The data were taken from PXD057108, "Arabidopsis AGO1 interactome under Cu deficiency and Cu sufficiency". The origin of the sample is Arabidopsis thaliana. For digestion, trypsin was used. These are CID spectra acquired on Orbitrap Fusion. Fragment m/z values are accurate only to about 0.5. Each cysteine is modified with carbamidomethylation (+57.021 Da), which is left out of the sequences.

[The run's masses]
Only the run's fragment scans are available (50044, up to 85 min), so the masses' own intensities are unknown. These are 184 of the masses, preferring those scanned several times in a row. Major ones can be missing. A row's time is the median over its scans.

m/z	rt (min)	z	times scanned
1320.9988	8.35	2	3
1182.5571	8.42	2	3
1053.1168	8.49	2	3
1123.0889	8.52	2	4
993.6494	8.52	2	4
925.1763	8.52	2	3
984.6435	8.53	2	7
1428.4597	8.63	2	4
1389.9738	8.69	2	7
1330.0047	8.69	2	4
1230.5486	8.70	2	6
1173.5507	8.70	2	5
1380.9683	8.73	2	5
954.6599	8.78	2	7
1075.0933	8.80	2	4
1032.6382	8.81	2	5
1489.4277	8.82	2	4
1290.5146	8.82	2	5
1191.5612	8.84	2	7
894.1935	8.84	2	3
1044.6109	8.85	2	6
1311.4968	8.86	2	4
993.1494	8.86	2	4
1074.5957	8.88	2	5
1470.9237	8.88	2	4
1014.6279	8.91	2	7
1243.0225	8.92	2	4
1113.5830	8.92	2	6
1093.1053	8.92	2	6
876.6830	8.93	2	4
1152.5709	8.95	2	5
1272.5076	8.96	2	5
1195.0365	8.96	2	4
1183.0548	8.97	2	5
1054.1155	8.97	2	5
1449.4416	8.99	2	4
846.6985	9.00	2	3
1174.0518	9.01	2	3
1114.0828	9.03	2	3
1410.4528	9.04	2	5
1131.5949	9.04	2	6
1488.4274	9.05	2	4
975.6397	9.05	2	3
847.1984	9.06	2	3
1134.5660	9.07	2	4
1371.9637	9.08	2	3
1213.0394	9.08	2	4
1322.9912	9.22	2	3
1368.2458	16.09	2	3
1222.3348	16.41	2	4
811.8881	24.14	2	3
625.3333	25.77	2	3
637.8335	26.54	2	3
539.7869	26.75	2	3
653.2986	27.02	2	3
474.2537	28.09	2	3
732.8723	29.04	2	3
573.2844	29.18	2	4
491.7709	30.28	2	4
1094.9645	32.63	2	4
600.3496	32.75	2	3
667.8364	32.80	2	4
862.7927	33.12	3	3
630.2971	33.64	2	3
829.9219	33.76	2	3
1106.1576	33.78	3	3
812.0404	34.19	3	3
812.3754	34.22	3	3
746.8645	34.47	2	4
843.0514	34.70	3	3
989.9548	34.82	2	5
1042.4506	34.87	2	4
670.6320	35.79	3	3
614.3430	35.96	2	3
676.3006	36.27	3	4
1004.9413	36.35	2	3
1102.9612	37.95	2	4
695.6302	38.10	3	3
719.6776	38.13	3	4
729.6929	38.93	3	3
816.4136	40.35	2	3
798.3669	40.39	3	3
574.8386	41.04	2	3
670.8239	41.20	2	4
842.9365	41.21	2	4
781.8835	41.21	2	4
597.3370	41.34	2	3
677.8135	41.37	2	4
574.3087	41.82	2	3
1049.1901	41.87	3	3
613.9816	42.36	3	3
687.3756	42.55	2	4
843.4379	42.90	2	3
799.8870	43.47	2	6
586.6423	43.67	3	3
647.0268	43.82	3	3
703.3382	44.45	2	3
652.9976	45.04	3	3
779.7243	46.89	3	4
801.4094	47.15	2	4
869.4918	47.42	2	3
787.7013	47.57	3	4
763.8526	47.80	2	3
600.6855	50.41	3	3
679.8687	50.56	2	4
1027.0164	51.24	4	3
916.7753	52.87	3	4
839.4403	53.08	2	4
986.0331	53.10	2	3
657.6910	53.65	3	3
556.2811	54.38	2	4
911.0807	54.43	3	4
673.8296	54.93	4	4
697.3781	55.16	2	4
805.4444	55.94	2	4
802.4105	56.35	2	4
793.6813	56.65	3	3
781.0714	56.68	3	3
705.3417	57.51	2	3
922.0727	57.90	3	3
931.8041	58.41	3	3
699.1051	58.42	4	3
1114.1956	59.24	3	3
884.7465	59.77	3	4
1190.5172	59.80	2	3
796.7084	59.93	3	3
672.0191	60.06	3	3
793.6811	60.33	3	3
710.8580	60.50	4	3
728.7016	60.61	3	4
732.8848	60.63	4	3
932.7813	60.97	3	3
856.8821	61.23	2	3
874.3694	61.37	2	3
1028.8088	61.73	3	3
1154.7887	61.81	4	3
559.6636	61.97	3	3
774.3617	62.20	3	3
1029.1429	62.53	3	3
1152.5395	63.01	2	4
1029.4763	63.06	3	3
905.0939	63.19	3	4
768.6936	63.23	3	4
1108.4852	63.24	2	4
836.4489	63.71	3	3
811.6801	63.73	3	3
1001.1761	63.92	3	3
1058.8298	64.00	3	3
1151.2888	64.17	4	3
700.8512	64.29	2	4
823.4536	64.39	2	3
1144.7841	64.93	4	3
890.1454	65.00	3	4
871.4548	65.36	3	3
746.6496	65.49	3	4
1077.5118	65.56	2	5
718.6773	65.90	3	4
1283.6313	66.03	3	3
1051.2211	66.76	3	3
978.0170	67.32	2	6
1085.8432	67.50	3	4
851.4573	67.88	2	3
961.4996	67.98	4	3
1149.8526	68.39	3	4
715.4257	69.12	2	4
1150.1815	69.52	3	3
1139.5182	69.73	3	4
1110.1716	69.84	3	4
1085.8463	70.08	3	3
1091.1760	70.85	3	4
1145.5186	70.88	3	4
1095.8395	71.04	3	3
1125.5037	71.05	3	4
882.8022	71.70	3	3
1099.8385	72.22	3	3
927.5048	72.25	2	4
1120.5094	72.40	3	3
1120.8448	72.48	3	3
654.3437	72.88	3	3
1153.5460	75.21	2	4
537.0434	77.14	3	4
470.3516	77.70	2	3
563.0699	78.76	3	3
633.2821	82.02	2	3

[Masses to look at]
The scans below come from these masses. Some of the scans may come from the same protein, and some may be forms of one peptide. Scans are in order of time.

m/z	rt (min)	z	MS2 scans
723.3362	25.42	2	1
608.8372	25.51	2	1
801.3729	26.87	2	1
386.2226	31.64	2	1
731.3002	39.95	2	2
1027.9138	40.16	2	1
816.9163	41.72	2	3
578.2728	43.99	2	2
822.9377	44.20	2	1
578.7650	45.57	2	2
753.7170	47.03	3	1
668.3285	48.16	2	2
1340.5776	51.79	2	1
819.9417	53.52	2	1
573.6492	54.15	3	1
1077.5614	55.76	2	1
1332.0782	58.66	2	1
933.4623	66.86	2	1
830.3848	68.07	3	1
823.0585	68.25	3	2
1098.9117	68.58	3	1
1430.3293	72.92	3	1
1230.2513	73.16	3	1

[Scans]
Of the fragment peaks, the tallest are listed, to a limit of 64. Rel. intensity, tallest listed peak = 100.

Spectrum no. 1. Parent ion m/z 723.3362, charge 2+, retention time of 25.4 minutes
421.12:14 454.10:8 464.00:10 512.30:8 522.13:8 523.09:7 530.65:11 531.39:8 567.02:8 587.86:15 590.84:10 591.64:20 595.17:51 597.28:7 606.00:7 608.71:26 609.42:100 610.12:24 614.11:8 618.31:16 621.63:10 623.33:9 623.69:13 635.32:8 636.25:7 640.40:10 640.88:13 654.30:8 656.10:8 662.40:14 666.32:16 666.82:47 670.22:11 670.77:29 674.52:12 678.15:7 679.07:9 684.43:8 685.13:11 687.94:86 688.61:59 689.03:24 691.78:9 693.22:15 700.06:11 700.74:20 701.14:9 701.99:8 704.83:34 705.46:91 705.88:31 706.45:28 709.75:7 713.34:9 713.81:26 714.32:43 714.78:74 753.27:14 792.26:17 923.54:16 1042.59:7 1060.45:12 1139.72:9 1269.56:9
Plausible peptides: {"LSANHMVGTNNCK": "99%"}
Peak annotations: y3 at 421.12 | y6 at 693.22 | y7 at 792.26 | y8 at 923.54 | y9 at 1060.45 | y9^2+ at 530.65 | y10^2+ at 587.86 | y11^2+ at 623.33 | y12^2+ at 666.82 | b6 at 654.30 | b7 at 753.27 | y9-18 at 1042.59 | precursor-18^2+ at 714.32

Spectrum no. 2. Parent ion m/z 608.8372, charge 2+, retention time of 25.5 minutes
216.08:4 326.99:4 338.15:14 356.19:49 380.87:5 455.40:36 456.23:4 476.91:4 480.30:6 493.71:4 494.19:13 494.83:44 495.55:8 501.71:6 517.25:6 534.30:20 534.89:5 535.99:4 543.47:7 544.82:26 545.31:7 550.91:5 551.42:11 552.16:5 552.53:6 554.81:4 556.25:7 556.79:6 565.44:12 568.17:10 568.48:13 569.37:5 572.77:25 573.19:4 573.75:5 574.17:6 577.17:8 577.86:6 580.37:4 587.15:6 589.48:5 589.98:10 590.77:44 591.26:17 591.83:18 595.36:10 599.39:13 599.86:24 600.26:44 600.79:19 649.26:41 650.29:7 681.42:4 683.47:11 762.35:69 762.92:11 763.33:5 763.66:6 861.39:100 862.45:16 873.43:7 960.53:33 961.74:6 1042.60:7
Plausible peptides: {"GAKVVIDSNTGR": "99%"}
Peak annotations: y5 at 534.30 | y6 at 649.26 | y7 at 762.35 | y8 at 861.39 | y9 at 960.53 | y10^2+ at 544.82 | y11^2+ at 580.37 | b4 at 356.19 | b5 at 455.40 | b6 at 568.48 | b7 at 683.47 | b11 at 1042.60 | y5-17 at 517.25 | b4-18 at 338.15 | b6-17 at 551.42 | precursor-18^2+ at 600.26 | b5 13C at 456.23 | b6 13C at 569.37 | y6 13C at 650.29 | y8 13C at 862.45

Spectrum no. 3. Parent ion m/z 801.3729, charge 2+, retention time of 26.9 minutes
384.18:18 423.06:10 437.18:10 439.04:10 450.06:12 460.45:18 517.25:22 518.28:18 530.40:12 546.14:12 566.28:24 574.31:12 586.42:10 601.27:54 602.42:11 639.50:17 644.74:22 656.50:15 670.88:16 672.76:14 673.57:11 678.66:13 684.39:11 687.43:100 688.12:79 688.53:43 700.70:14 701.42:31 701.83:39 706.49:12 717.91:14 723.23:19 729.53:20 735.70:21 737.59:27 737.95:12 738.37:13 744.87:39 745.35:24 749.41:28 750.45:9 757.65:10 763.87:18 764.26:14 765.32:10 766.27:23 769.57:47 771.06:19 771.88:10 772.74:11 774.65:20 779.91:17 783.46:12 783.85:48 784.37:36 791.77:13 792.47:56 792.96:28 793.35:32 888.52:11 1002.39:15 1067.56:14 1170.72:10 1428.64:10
Plausible peptides: {"SLGGGGGGGGGSGGGIGGGGGGR": "99%"}
Peak annotations: y6 at 460.45 | y7 at 517.25 | y9 at 687.43 | y12 at 888.52 | y14 at 1002.39 | y15^2+ at 530.40 | y21^2+ at 701.42 | b16-18 at 1067.56 | b12-18 or y11-18 at 783.46 | precursor-18^2+ at 792.47

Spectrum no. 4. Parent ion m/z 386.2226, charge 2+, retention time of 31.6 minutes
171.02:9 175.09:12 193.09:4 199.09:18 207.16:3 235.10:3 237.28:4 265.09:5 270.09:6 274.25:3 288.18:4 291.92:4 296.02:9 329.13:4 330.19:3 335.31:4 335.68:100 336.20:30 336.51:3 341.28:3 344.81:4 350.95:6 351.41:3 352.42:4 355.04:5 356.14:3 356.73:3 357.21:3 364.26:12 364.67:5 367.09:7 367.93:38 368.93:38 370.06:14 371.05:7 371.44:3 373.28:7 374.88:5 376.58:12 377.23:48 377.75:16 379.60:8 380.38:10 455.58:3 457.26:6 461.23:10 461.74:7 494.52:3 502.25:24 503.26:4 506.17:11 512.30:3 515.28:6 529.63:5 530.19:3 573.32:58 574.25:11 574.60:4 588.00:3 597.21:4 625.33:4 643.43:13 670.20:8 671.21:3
Plausible peptides: {"TPADLVR": "45%", "TPADIVR": "15%", "something else": "40%"}
The I/L forms fit the peaks equally well.
Peak annotations (best match): y1 at 175.09 | y2 at 274.25 | y4 at 502.25 | y5 at 573.32 | y6^2+ at 335.68 | b2 at 199.09 | b3 at 270.09 | b6 at 597.21 | b4-18 at 367.09 | a2 at 171.02 | precursor-18^2+ at 377.23 | y4 13C at 503.26 | y5 13C at 574.25

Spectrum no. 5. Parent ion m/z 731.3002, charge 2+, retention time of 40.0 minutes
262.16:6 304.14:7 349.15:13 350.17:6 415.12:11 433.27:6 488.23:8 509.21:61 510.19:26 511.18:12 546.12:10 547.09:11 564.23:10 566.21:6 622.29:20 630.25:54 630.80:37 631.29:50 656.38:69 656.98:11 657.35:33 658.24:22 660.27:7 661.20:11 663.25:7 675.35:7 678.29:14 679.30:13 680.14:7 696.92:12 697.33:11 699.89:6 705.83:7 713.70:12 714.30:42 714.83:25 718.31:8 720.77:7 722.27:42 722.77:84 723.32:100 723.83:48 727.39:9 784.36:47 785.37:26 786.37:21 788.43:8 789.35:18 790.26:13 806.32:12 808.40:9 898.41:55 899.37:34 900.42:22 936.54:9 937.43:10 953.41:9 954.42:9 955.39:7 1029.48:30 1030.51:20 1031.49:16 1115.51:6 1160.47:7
Plausible peptides: {"AMTEMNGAFCSSR": "99%"}
Peak annotations: y2 at 262.16 | y3 at 349.15 | y4 at 509.21 | y5 at 656.38 | y6 at 727.39 | y7 at 784.36 | y8 at 898.41 | y9 at 1029.48 | y11^2+ at 630.25 | b3 at 304.14 | b4 at 433.27 | b5 at 564.23 | b6 at 678.29 | b8 at 806.32 | b9 at 953.41 | b4-18 at 415.12 | b6-18 at 660.27 | b6-17 at 661.20 | b7-17 at 718.31 | b8-17 at 789.35 | precursor-18^2+ at 722.77 | y4 13C at 510.19 | y7 13C at 785.37 | y8 13C at 899.37 | y9 13C at 1030.51

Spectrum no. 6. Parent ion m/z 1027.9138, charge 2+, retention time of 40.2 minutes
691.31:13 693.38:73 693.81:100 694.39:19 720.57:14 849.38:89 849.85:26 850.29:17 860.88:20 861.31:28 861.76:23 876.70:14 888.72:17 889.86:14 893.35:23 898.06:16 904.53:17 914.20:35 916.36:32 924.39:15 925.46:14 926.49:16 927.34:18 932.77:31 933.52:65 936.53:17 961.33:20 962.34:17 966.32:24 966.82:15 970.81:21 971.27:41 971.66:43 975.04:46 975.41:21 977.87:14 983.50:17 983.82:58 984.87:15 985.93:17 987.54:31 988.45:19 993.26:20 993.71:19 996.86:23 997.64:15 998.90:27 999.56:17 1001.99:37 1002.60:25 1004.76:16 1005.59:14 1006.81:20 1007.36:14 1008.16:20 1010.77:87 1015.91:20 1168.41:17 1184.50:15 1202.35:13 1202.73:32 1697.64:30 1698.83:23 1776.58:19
Plausible peptides: {"GQGYNNGYANQDSNM[Oxidation]YATA": "45%", "something else": "55%"}
Peak annotations: b7 at 691.31 | y11-17 at 1184.50 | b16-17 at 1776.58

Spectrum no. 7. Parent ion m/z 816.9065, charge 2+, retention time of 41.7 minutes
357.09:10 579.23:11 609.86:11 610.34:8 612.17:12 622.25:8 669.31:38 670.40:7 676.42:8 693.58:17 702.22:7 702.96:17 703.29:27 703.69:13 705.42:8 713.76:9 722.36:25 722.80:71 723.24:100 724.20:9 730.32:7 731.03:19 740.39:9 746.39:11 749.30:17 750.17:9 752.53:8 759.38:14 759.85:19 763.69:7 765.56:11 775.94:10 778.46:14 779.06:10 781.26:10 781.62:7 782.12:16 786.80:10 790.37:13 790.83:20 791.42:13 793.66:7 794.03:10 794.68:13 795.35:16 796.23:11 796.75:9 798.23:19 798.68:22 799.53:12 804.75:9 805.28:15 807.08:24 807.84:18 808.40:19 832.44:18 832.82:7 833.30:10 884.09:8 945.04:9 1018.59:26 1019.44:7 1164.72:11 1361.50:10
Plausible peptides: {"STPQ[Deamidated]SIWYGPDRPK": "80%", "something else": "20%"}
Peak annotations: y5 at 612.17 | y6 at 669.31 | y7 at 832.44 | y8 at 1018.59 | y10^2+ at 609.86 | y12^2+ at 723.24 | y6 13C at 670.40 | y8 13C at 1019.44

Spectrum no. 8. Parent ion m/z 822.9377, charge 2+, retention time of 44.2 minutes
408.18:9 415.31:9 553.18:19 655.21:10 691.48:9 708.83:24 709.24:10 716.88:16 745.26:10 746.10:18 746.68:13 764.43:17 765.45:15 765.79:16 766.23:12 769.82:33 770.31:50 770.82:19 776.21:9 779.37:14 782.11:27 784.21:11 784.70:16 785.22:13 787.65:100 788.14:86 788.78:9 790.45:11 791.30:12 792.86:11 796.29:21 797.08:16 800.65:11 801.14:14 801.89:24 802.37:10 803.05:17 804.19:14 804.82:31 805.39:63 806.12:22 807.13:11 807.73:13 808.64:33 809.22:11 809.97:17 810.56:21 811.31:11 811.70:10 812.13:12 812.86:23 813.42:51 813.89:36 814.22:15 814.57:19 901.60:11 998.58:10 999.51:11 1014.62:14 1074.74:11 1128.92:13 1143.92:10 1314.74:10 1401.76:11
Plausible peptides: {"VCASVNLADELKTPK": "90%"}
Peak annotations: y8 at 901.60 | y9 at 1014.62 | y12 at 1314.74 | b13 at 1401.76 | precursor-18^2+ at 813.89

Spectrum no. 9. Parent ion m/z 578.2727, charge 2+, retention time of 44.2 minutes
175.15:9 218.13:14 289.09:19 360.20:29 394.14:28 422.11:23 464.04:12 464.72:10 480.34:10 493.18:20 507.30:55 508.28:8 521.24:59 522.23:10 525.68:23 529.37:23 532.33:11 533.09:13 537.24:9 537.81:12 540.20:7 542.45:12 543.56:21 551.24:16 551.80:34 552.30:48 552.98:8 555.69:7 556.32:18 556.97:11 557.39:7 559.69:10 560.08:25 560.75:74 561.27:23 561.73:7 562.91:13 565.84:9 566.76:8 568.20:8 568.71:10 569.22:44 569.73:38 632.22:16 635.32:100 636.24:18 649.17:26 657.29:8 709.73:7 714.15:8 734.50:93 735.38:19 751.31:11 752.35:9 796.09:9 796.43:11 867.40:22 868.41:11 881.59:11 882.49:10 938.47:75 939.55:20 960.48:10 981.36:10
Plausible peptides: {"GCGFVQFANR": "99%"}
Peak annotations: y1 at 175.15 | y2 at 289.09 | y3 at 360.20 | y4 at 507.30 | y5 at 635.32 | y6 at 734.50 | y7 at 881.59 | y8 at 938.47 | b2 at 218.13 | b4 at 422.11 | b5 at 521.24 | b6 at 649.17 | b7 at 796.43 | b8 at 867.40 | b9 at 981.36 | b6-17 at 632.22 | a4 at 394.14 | a5 at 493.18 | precursor-18^2+ at 569.22 | y4 13C at 508.28 | b5 13C at 522.23 | y5 13C at 636.24 | y6 13C at 735.38 | b8 13C at 868.41 | y8 13C at 939.55

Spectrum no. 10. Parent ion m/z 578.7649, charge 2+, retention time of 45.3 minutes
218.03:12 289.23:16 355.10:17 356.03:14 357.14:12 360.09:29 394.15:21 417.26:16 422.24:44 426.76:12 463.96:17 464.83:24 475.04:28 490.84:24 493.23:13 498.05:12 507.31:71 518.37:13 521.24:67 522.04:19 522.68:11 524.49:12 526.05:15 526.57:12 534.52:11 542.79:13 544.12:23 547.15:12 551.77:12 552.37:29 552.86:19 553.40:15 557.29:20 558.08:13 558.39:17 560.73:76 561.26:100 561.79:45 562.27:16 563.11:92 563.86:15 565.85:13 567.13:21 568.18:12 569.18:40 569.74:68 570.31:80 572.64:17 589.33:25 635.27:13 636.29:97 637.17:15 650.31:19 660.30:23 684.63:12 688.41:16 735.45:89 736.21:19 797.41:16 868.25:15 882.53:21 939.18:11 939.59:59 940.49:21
Against scan 9, this peptide measures about 0.98 Da heavier. Shared peaks include that scan's b2, b4, b5, y2 and y4.
Plausible peptides: {"GCGFVQ[Deamidated]FANR": "99%"}
Peak annotations: y2 at 289.23 | y4 at 507.31 | y5 at 636.29 | y6 at 735.45 | y7 at 882.53 | y8 at 939.59 | b2 at 218.03 | b4 at 422.24 | b5 at 521.24 | b6 at 650.31 | b7 at 797.41 | a4 at 394.15 | precursor-18^2+ at 569.74 | y5 13C at 637.17 | y8 13C at 940.49

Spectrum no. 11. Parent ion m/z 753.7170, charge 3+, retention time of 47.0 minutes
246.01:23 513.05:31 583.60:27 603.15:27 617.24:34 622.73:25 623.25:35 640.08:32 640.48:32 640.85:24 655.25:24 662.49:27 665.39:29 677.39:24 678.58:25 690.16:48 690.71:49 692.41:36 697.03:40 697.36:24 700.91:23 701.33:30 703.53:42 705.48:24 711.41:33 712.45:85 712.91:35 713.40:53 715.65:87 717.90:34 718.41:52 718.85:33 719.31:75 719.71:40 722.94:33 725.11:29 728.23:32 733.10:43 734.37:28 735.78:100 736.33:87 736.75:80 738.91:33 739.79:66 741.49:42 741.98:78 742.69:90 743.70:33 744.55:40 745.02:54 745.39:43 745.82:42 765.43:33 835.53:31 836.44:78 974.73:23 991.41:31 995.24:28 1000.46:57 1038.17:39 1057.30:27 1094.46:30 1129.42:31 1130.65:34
Plausible peptides: {"GKYDTDKTSGIGSLAFNAGDIK isolated at M+1": "35%", "NGLRRAPAVGFEDSVEEGVEK": "5%", "something else": "60%"}
Another sequence also explains some of the peaks.
Peak annotations (best match): y6 at 617.24 | y8 at 835.53 | y21^3+ at 734.37 | b11^2+ at 583.60 | b14^2+ at 712.45 | b20^2+ at 1000.46 | y12^2+ or b12-18^2+ at 603.15

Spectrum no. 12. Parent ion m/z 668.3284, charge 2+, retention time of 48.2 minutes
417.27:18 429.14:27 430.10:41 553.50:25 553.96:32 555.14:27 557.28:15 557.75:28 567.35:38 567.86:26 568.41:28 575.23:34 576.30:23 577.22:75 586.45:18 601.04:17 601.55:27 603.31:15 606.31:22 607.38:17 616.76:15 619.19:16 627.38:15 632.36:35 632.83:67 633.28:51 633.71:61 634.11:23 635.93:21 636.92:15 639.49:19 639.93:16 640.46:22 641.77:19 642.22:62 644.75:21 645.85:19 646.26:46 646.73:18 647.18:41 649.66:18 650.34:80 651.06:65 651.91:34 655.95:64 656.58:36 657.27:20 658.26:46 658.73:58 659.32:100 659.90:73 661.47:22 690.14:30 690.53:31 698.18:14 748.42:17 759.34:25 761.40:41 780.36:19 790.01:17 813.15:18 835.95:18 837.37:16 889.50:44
Plausible peptides: {"LADFGAAICGANR": "99%"}
Peak annotations: y4 at 417.27 | y5 at 577.22 | y6 at 690.53 | y7 at 761.40 | y9 at 889.50 | b6 at 575.23 | b7 at 646.26 | b8 at 759.34 | b4-18 at 429.14 | b6-18 at 557.28 | precursor-18^2+ at 659.32

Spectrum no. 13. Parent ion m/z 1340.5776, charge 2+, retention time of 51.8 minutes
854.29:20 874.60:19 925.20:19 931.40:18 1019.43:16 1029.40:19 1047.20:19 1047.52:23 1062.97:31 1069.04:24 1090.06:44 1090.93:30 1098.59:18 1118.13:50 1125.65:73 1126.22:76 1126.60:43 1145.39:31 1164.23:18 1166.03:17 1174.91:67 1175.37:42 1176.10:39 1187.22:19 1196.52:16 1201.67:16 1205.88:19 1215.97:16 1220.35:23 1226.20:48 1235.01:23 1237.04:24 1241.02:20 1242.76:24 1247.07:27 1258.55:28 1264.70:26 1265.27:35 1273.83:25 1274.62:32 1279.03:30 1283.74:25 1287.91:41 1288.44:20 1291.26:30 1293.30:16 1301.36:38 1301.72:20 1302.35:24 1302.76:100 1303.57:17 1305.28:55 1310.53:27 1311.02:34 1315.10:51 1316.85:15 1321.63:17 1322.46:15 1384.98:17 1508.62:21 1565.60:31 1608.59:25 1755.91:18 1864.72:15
Plausible peptides: {"GQGYNNGYANQDSNM[Oxidation]YATAAAAVPGAS isolated at M+1": "60%", "something else": "40%"}
Peak annotations: y13 at 1196.52 | y14 at 1310.53 | b8 at 854.29 | b9 at 925.20 | b17 at 1864.72 | b12-18 at 1264.70

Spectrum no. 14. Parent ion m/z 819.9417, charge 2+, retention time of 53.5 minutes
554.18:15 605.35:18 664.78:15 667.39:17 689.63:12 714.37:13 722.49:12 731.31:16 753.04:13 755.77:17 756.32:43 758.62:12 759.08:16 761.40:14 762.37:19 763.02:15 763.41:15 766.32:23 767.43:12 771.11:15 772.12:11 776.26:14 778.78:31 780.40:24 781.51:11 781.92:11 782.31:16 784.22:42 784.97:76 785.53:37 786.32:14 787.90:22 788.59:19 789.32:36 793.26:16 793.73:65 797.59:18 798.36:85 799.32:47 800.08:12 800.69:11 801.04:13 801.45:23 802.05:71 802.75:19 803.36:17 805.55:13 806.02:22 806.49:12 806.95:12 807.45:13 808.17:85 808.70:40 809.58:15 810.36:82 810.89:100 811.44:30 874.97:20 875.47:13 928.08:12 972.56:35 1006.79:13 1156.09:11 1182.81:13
Plausible peptides: {"FYDKILQEEIGGVK": "90%"}
Peak annotations: y7 at 731.31 | y9 at 972.56 | b4 at 554.18 | b5 at 667.39 | b6 at 780.40 | b6-18 at 762.37 | precursor-18^2+ at 810.89 | b6 13C at 781.51

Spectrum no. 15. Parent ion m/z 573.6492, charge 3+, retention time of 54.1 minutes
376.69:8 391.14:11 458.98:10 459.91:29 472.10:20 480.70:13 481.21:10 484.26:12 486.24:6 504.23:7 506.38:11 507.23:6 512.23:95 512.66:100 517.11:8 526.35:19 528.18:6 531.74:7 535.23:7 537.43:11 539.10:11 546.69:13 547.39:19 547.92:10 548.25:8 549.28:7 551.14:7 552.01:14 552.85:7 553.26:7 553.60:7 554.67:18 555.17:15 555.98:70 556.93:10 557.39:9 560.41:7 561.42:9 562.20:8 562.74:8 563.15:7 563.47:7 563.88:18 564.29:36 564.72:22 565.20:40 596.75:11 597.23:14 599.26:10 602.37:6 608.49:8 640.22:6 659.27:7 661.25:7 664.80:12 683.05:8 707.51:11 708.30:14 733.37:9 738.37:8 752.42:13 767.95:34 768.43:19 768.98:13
Plausible peptides: {"ALPESEKVITFISER": "95%"}
Peak annotations: y3 at 391.14 | y4 at 504.23 | y6 at 752.42 | y13^2+ at 767.95 | y13^3+ at 512.66 | b9^2+ at 484.26 | b11^2+ at 608.49 | b12^2+ at 664.80 | b13^2+ at 708.30 | y4-18 at 486.24

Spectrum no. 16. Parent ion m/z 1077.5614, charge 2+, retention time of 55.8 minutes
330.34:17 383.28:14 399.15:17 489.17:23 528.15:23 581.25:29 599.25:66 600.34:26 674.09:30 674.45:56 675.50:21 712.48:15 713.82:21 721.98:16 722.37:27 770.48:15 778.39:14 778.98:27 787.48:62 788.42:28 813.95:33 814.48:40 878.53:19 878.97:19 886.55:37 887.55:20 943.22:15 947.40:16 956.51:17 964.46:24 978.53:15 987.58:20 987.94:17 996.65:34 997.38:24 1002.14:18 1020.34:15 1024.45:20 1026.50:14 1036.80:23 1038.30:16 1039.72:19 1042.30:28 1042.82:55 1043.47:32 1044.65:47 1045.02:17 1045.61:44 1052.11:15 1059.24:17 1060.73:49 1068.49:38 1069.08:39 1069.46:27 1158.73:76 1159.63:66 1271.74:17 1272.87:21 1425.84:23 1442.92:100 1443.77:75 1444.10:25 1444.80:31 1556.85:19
Plausible peptides: {"[Gln->pyro-Glu]-QSAEEAIGNLNGTVIGKNTVR": "99%"}
Peak annotations: y4 at 489.17 | y6 at 674.45 | y7 at 787.48 | y8 at 886.55 | y9 at 987.58 | y10 at 1044.65 | y11 at 1158.73 | y12 at 1271.74 | y14 at 1442.92 | y14^2+ at 721.98 | y15^2+ at 778.39 | y16^2+ at 813.95 | y17^2+ at 878.97 | y18^2+ at 943.22 | b4 at 399.15 | b5 at 528.15 | b6 at 599.25 | b7 at 712.48 | y7-17 at 770.48 | y14-17 at 1425.84 | b6-18 at 581.25 | b10-18 or y19^2+ at 978.53 | precursor-18^2+ at 1068.49 | y6 13C at 675.50 | y7 13C at 788.42 | y8 13C at 887.55 | y11 13C at 1159.63 | y14 13C at 1443.77

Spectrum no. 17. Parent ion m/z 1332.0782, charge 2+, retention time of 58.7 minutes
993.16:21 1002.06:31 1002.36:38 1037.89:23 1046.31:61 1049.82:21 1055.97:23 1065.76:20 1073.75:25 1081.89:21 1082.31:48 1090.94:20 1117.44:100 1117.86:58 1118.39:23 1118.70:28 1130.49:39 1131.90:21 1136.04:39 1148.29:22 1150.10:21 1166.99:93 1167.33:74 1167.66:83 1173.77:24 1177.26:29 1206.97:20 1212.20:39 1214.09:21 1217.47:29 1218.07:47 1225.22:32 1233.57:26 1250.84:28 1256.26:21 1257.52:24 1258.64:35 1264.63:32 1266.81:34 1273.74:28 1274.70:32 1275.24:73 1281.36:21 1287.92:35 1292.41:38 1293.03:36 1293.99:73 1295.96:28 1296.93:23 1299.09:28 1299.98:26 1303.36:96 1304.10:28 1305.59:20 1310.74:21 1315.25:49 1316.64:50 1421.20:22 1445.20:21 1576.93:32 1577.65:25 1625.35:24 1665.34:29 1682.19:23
Plausible peptides: {"GQGYNNGYANQDSNMYATAAAAVPGAS": "60%", "something else": "40%"}
Peak annotations: b11 at 1167.33

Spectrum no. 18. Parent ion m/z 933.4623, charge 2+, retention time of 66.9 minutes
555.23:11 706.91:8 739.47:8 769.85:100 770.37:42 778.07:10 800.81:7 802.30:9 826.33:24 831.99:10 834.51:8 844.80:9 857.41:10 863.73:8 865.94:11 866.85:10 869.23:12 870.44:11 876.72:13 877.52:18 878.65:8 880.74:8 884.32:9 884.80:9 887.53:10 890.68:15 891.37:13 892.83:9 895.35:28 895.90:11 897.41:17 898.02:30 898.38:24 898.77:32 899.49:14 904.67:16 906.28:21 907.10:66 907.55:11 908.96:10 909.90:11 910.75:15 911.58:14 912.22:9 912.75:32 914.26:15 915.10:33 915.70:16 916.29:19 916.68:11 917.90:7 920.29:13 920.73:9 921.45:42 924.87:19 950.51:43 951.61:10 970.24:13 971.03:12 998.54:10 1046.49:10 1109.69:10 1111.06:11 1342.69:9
Plausible peptides: {"VDIPVDNYPNFNFVGR": "90%"}
Peak annotations: y6 at 739.47 | y8 at 950.51 | y11 at 1342.69 | y13^2+ at 769.85 | b8-18 at 898.38 | y8 13C at 951.61

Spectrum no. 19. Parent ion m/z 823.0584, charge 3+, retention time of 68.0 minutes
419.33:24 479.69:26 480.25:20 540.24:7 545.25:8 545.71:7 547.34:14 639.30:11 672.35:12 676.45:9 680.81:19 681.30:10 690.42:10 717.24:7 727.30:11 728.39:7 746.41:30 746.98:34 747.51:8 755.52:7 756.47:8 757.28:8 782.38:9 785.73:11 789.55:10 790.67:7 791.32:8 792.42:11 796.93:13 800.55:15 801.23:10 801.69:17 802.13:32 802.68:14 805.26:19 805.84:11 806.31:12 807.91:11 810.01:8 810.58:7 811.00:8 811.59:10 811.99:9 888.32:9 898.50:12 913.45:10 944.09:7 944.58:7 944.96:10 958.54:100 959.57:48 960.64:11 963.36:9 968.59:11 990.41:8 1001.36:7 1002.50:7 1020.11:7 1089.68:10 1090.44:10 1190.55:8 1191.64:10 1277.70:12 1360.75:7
Plausible peptides: {"SAAEEALQSFSGVTMPNAEQPFR": "99%"}
Peak annotations: y3 at 419.33 | y4 at 547.34 | y5 at 676.45 | y8 at 958.54 | y9 at 1089.68 | y16^2+ at 898.50 | y18^2+ at 990.41 | b7 at 672.35 | b8 at 800.55 | b13 at 1277.70 | b13^2+ at 639.30 | b15^2+ at 755.52 | b14-18 at 1360.75 | b15-18^2+ at 746.41 | y10 or y22^2+ at 1190.55 | y8 13C at 959.57

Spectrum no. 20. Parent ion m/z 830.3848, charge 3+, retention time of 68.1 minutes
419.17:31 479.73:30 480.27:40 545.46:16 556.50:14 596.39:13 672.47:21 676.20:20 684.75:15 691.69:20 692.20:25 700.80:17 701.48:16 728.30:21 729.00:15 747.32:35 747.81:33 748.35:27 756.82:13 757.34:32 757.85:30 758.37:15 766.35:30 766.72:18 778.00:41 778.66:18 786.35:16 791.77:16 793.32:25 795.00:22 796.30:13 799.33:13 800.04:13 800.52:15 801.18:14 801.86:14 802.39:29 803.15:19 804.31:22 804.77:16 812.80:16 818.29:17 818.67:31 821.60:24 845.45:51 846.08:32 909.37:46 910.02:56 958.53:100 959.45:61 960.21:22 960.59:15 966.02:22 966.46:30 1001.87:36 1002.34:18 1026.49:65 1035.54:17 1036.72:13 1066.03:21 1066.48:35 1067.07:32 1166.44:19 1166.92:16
Plausible peptides: unknown

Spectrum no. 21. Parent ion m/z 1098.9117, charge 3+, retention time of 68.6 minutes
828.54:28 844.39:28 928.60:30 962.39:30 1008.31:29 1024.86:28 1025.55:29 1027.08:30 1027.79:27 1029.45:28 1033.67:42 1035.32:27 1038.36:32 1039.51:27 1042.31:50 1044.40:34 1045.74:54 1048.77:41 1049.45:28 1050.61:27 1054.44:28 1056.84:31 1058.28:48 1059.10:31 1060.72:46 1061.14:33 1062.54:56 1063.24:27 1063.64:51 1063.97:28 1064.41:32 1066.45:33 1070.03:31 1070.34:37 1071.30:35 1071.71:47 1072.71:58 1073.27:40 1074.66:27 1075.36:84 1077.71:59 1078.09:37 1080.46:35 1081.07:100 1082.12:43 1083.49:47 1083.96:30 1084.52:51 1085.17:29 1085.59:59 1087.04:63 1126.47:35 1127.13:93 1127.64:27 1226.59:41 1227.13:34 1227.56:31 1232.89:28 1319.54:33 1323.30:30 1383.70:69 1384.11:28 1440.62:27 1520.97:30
Plausible peptides: {"VTTLLENATVLSQSGLDHPSPLASGGIFQNAR isolated at M+1": "70%", "something else": "30%"}
Peak annotations: y19^2+ at 962.39 | y21^2+ at 1070.34 | y22^2+ at 1126.47 | y24^2+ at 1226.59 | y26^2+ at 1319.54 | y27^2+ at 1383.70 | b21^2+ at 1081.07 | y8-18 at 844.39 | b10-17 at 1025.55 | y28^2+ or b14-17 at 1440.62

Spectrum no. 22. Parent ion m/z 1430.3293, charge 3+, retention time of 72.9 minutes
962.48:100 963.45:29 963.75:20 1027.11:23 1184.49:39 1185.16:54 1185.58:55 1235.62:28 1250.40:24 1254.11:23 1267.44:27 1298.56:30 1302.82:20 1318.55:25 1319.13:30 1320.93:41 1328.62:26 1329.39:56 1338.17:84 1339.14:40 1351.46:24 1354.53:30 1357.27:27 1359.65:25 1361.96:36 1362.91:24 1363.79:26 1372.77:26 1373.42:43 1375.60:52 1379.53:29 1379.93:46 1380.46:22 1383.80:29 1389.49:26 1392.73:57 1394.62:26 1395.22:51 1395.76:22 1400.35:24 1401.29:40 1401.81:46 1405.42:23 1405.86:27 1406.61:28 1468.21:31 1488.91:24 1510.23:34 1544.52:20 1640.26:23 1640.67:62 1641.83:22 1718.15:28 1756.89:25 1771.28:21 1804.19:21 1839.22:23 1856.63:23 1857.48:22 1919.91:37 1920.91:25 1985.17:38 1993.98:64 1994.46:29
Plausible peptides: {"YLGPFSENTPSYLTGEYPGDYGWDTAGLSADPETFAKNR isolated at M+2": "50%", "YLGPFSENTPSYLTGEYPGDYGWDTAGLSADPETFAKN[Deamidated]R isolated at M+1": "10%", "something else": "40%"}
A deamidated peptide is hard to tell from a heavier isotope of the unmodified one.
Peak annotations (best match): y8 at 962.48 | y11 at 1235.62 | y13 at 1405.86 | y22^2+ at 1184.49 | y38^3+ at 1375.60 | b16 at 1756.89 | b17 at 1919.91 | b23^2+ at 1298.56 | a12 at 1328.62 | y8 13C at 963.45 | b17 13C at 1920.91

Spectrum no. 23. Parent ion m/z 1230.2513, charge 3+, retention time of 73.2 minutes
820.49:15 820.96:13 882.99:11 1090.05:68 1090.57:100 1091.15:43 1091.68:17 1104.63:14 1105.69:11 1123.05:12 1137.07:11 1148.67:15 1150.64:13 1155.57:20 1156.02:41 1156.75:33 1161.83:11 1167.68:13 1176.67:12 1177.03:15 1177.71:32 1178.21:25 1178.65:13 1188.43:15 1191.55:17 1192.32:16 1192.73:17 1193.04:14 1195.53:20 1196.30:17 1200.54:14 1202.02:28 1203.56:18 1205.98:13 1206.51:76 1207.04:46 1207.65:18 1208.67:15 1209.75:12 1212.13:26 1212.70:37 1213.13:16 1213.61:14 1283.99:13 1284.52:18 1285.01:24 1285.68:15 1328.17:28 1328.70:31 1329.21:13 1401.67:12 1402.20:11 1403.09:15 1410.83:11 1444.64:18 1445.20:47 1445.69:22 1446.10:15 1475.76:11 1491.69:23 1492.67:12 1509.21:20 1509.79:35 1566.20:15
Plausible peptides: {"SAAEEALQSFSGVTMPNAEQPFRLN[Deamidated]WASFSTGEK": "35%", "SAAEEALQSFSGVTMPNAEQ[Deamidated]PFRLNWASFSTGEK": "20%", "SAAEEALQSFSGVTMPN[Deamidated]AEQPFRLNWASFSTGEK": "20%", "something else": "25%"}
Same sequence; the site is what is uncertain.
Peak annotations (best match): y19^2+ at 1090.57 | y20^2+ at 1156.02 | y21^2+ at 1206.51 | y23^2+ at 1284.52 | y24^2+ at 1328.17 | y25^2+ at 1401.67 | y26^2+ at 1445.20 | y27^2+ at 1509.21 | y32^3+ at 1177.71 | b12 at 1178.21

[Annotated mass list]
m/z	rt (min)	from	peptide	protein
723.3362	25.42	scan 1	LSANHMVGTNNCK	OEP24B
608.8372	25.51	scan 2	GAKVVIDSNTGR	RBP47A
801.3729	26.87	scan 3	SLGGGGGGGGGSGGGIGGGGGGR	At5g56140
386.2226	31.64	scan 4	TPADLVR (only a guess)	At5g47540 (or a close relative), if the peptide is right
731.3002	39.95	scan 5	AMTEMNGAFCSSR	RBP47A
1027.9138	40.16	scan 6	GQGYNNGYANQDSNM[Oxidation]YATA (only a guess)	RBP47A, if the peptide is right
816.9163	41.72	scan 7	STPQ[Deamidated]SIWYGPDRPK (uncertain)	LHCB2.4 (or a close relative), if the peptide is right
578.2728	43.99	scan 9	GCGFVQFANR	RBP47A
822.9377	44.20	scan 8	VCASVNLADELKTPK	OEP24B
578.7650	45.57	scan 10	GCGFVQ[Deamidated]FANR	RBP47A
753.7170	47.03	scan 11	GKYDTDKTSGIGSLAFNAGDIK isolated at M+1 (only a guess)	OEP24B, if the peptide is right
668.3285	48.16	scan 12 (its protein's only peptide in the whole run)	LADFGAAICGANR	LON1 (rests on one peptide)
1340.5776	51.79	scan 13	GQGYNNGYANQDSNM[Oxidation]YATAAAAVPGAS isolated at M+1 (uncertain)	RBP47A, if the peptide is right
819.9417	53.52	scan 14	FYDKILQEEIGGVK	TIF3I1
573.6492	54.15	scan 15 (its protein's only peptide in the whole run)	ALPESEKVITFISER	GSTU24 (rests on one peptide)
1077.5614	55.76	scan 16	[Gln->pyro-Glu]-QSAEEAIGNLNGTVIGKNTVR	RBP47A
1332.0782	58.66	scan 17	GQGYNNGYANQDSNMYATAAAAVPGAS (uncertain)	RBP47A, if the peptide is right
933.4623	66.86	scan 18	VDIPVDNYPNFNFVGR	At5g56140
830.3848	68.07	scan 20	not assigned	-
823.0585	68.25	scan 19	SAAEEALQSFSGVTMPNAEQPFR	RBP47A
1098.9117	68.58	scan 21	VTTLLENATVLSQSGLDHPSPLASGGIFQNAR isolated at M+1 (uncertain)	At5g56140, if the peptide is right
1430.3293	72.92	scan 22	YLGPFSENTPSYLTGEYPGDYGWDTAGLSADPETFAKNR isolated at M+2 (only a guess)	LHCB2.4 (or a close relative), if the peptide is right
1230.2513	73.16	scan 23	SAAEEALQSFSGVTMPNAEQPFRLN[Deamidated]WASFSTGEK (only a guess)	RBP47A, if the peptide is right

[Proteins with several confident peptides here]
- Scans 1 and 8: 2 peptides of Outer envelope pore protein 24B, chloroplastic (OEP24B, Q8H0Y1). These scans cover residues 112-124 and 188-202 of its 213 residues. Scan 11 may belong here too.
- Scans 2, 5, 9, 10, 16 and 19: 5 peptides of Polyadenylate-binding protein RBP47A (RBP47A, F4I3B3). These scans cover residues 171-193, 242-253, 271-283 and 363-393 of its 445 residues. Scans 6, 13, 17 and 23 may belong here too.
- Scans 3 and 18: 2 peptides of KH domain-containing protein At5g56140 (At5g56140, Q9FKT4). These scans cover residues 6-28 and 170-185 of its 315 residues. Scan 21 may belong here too.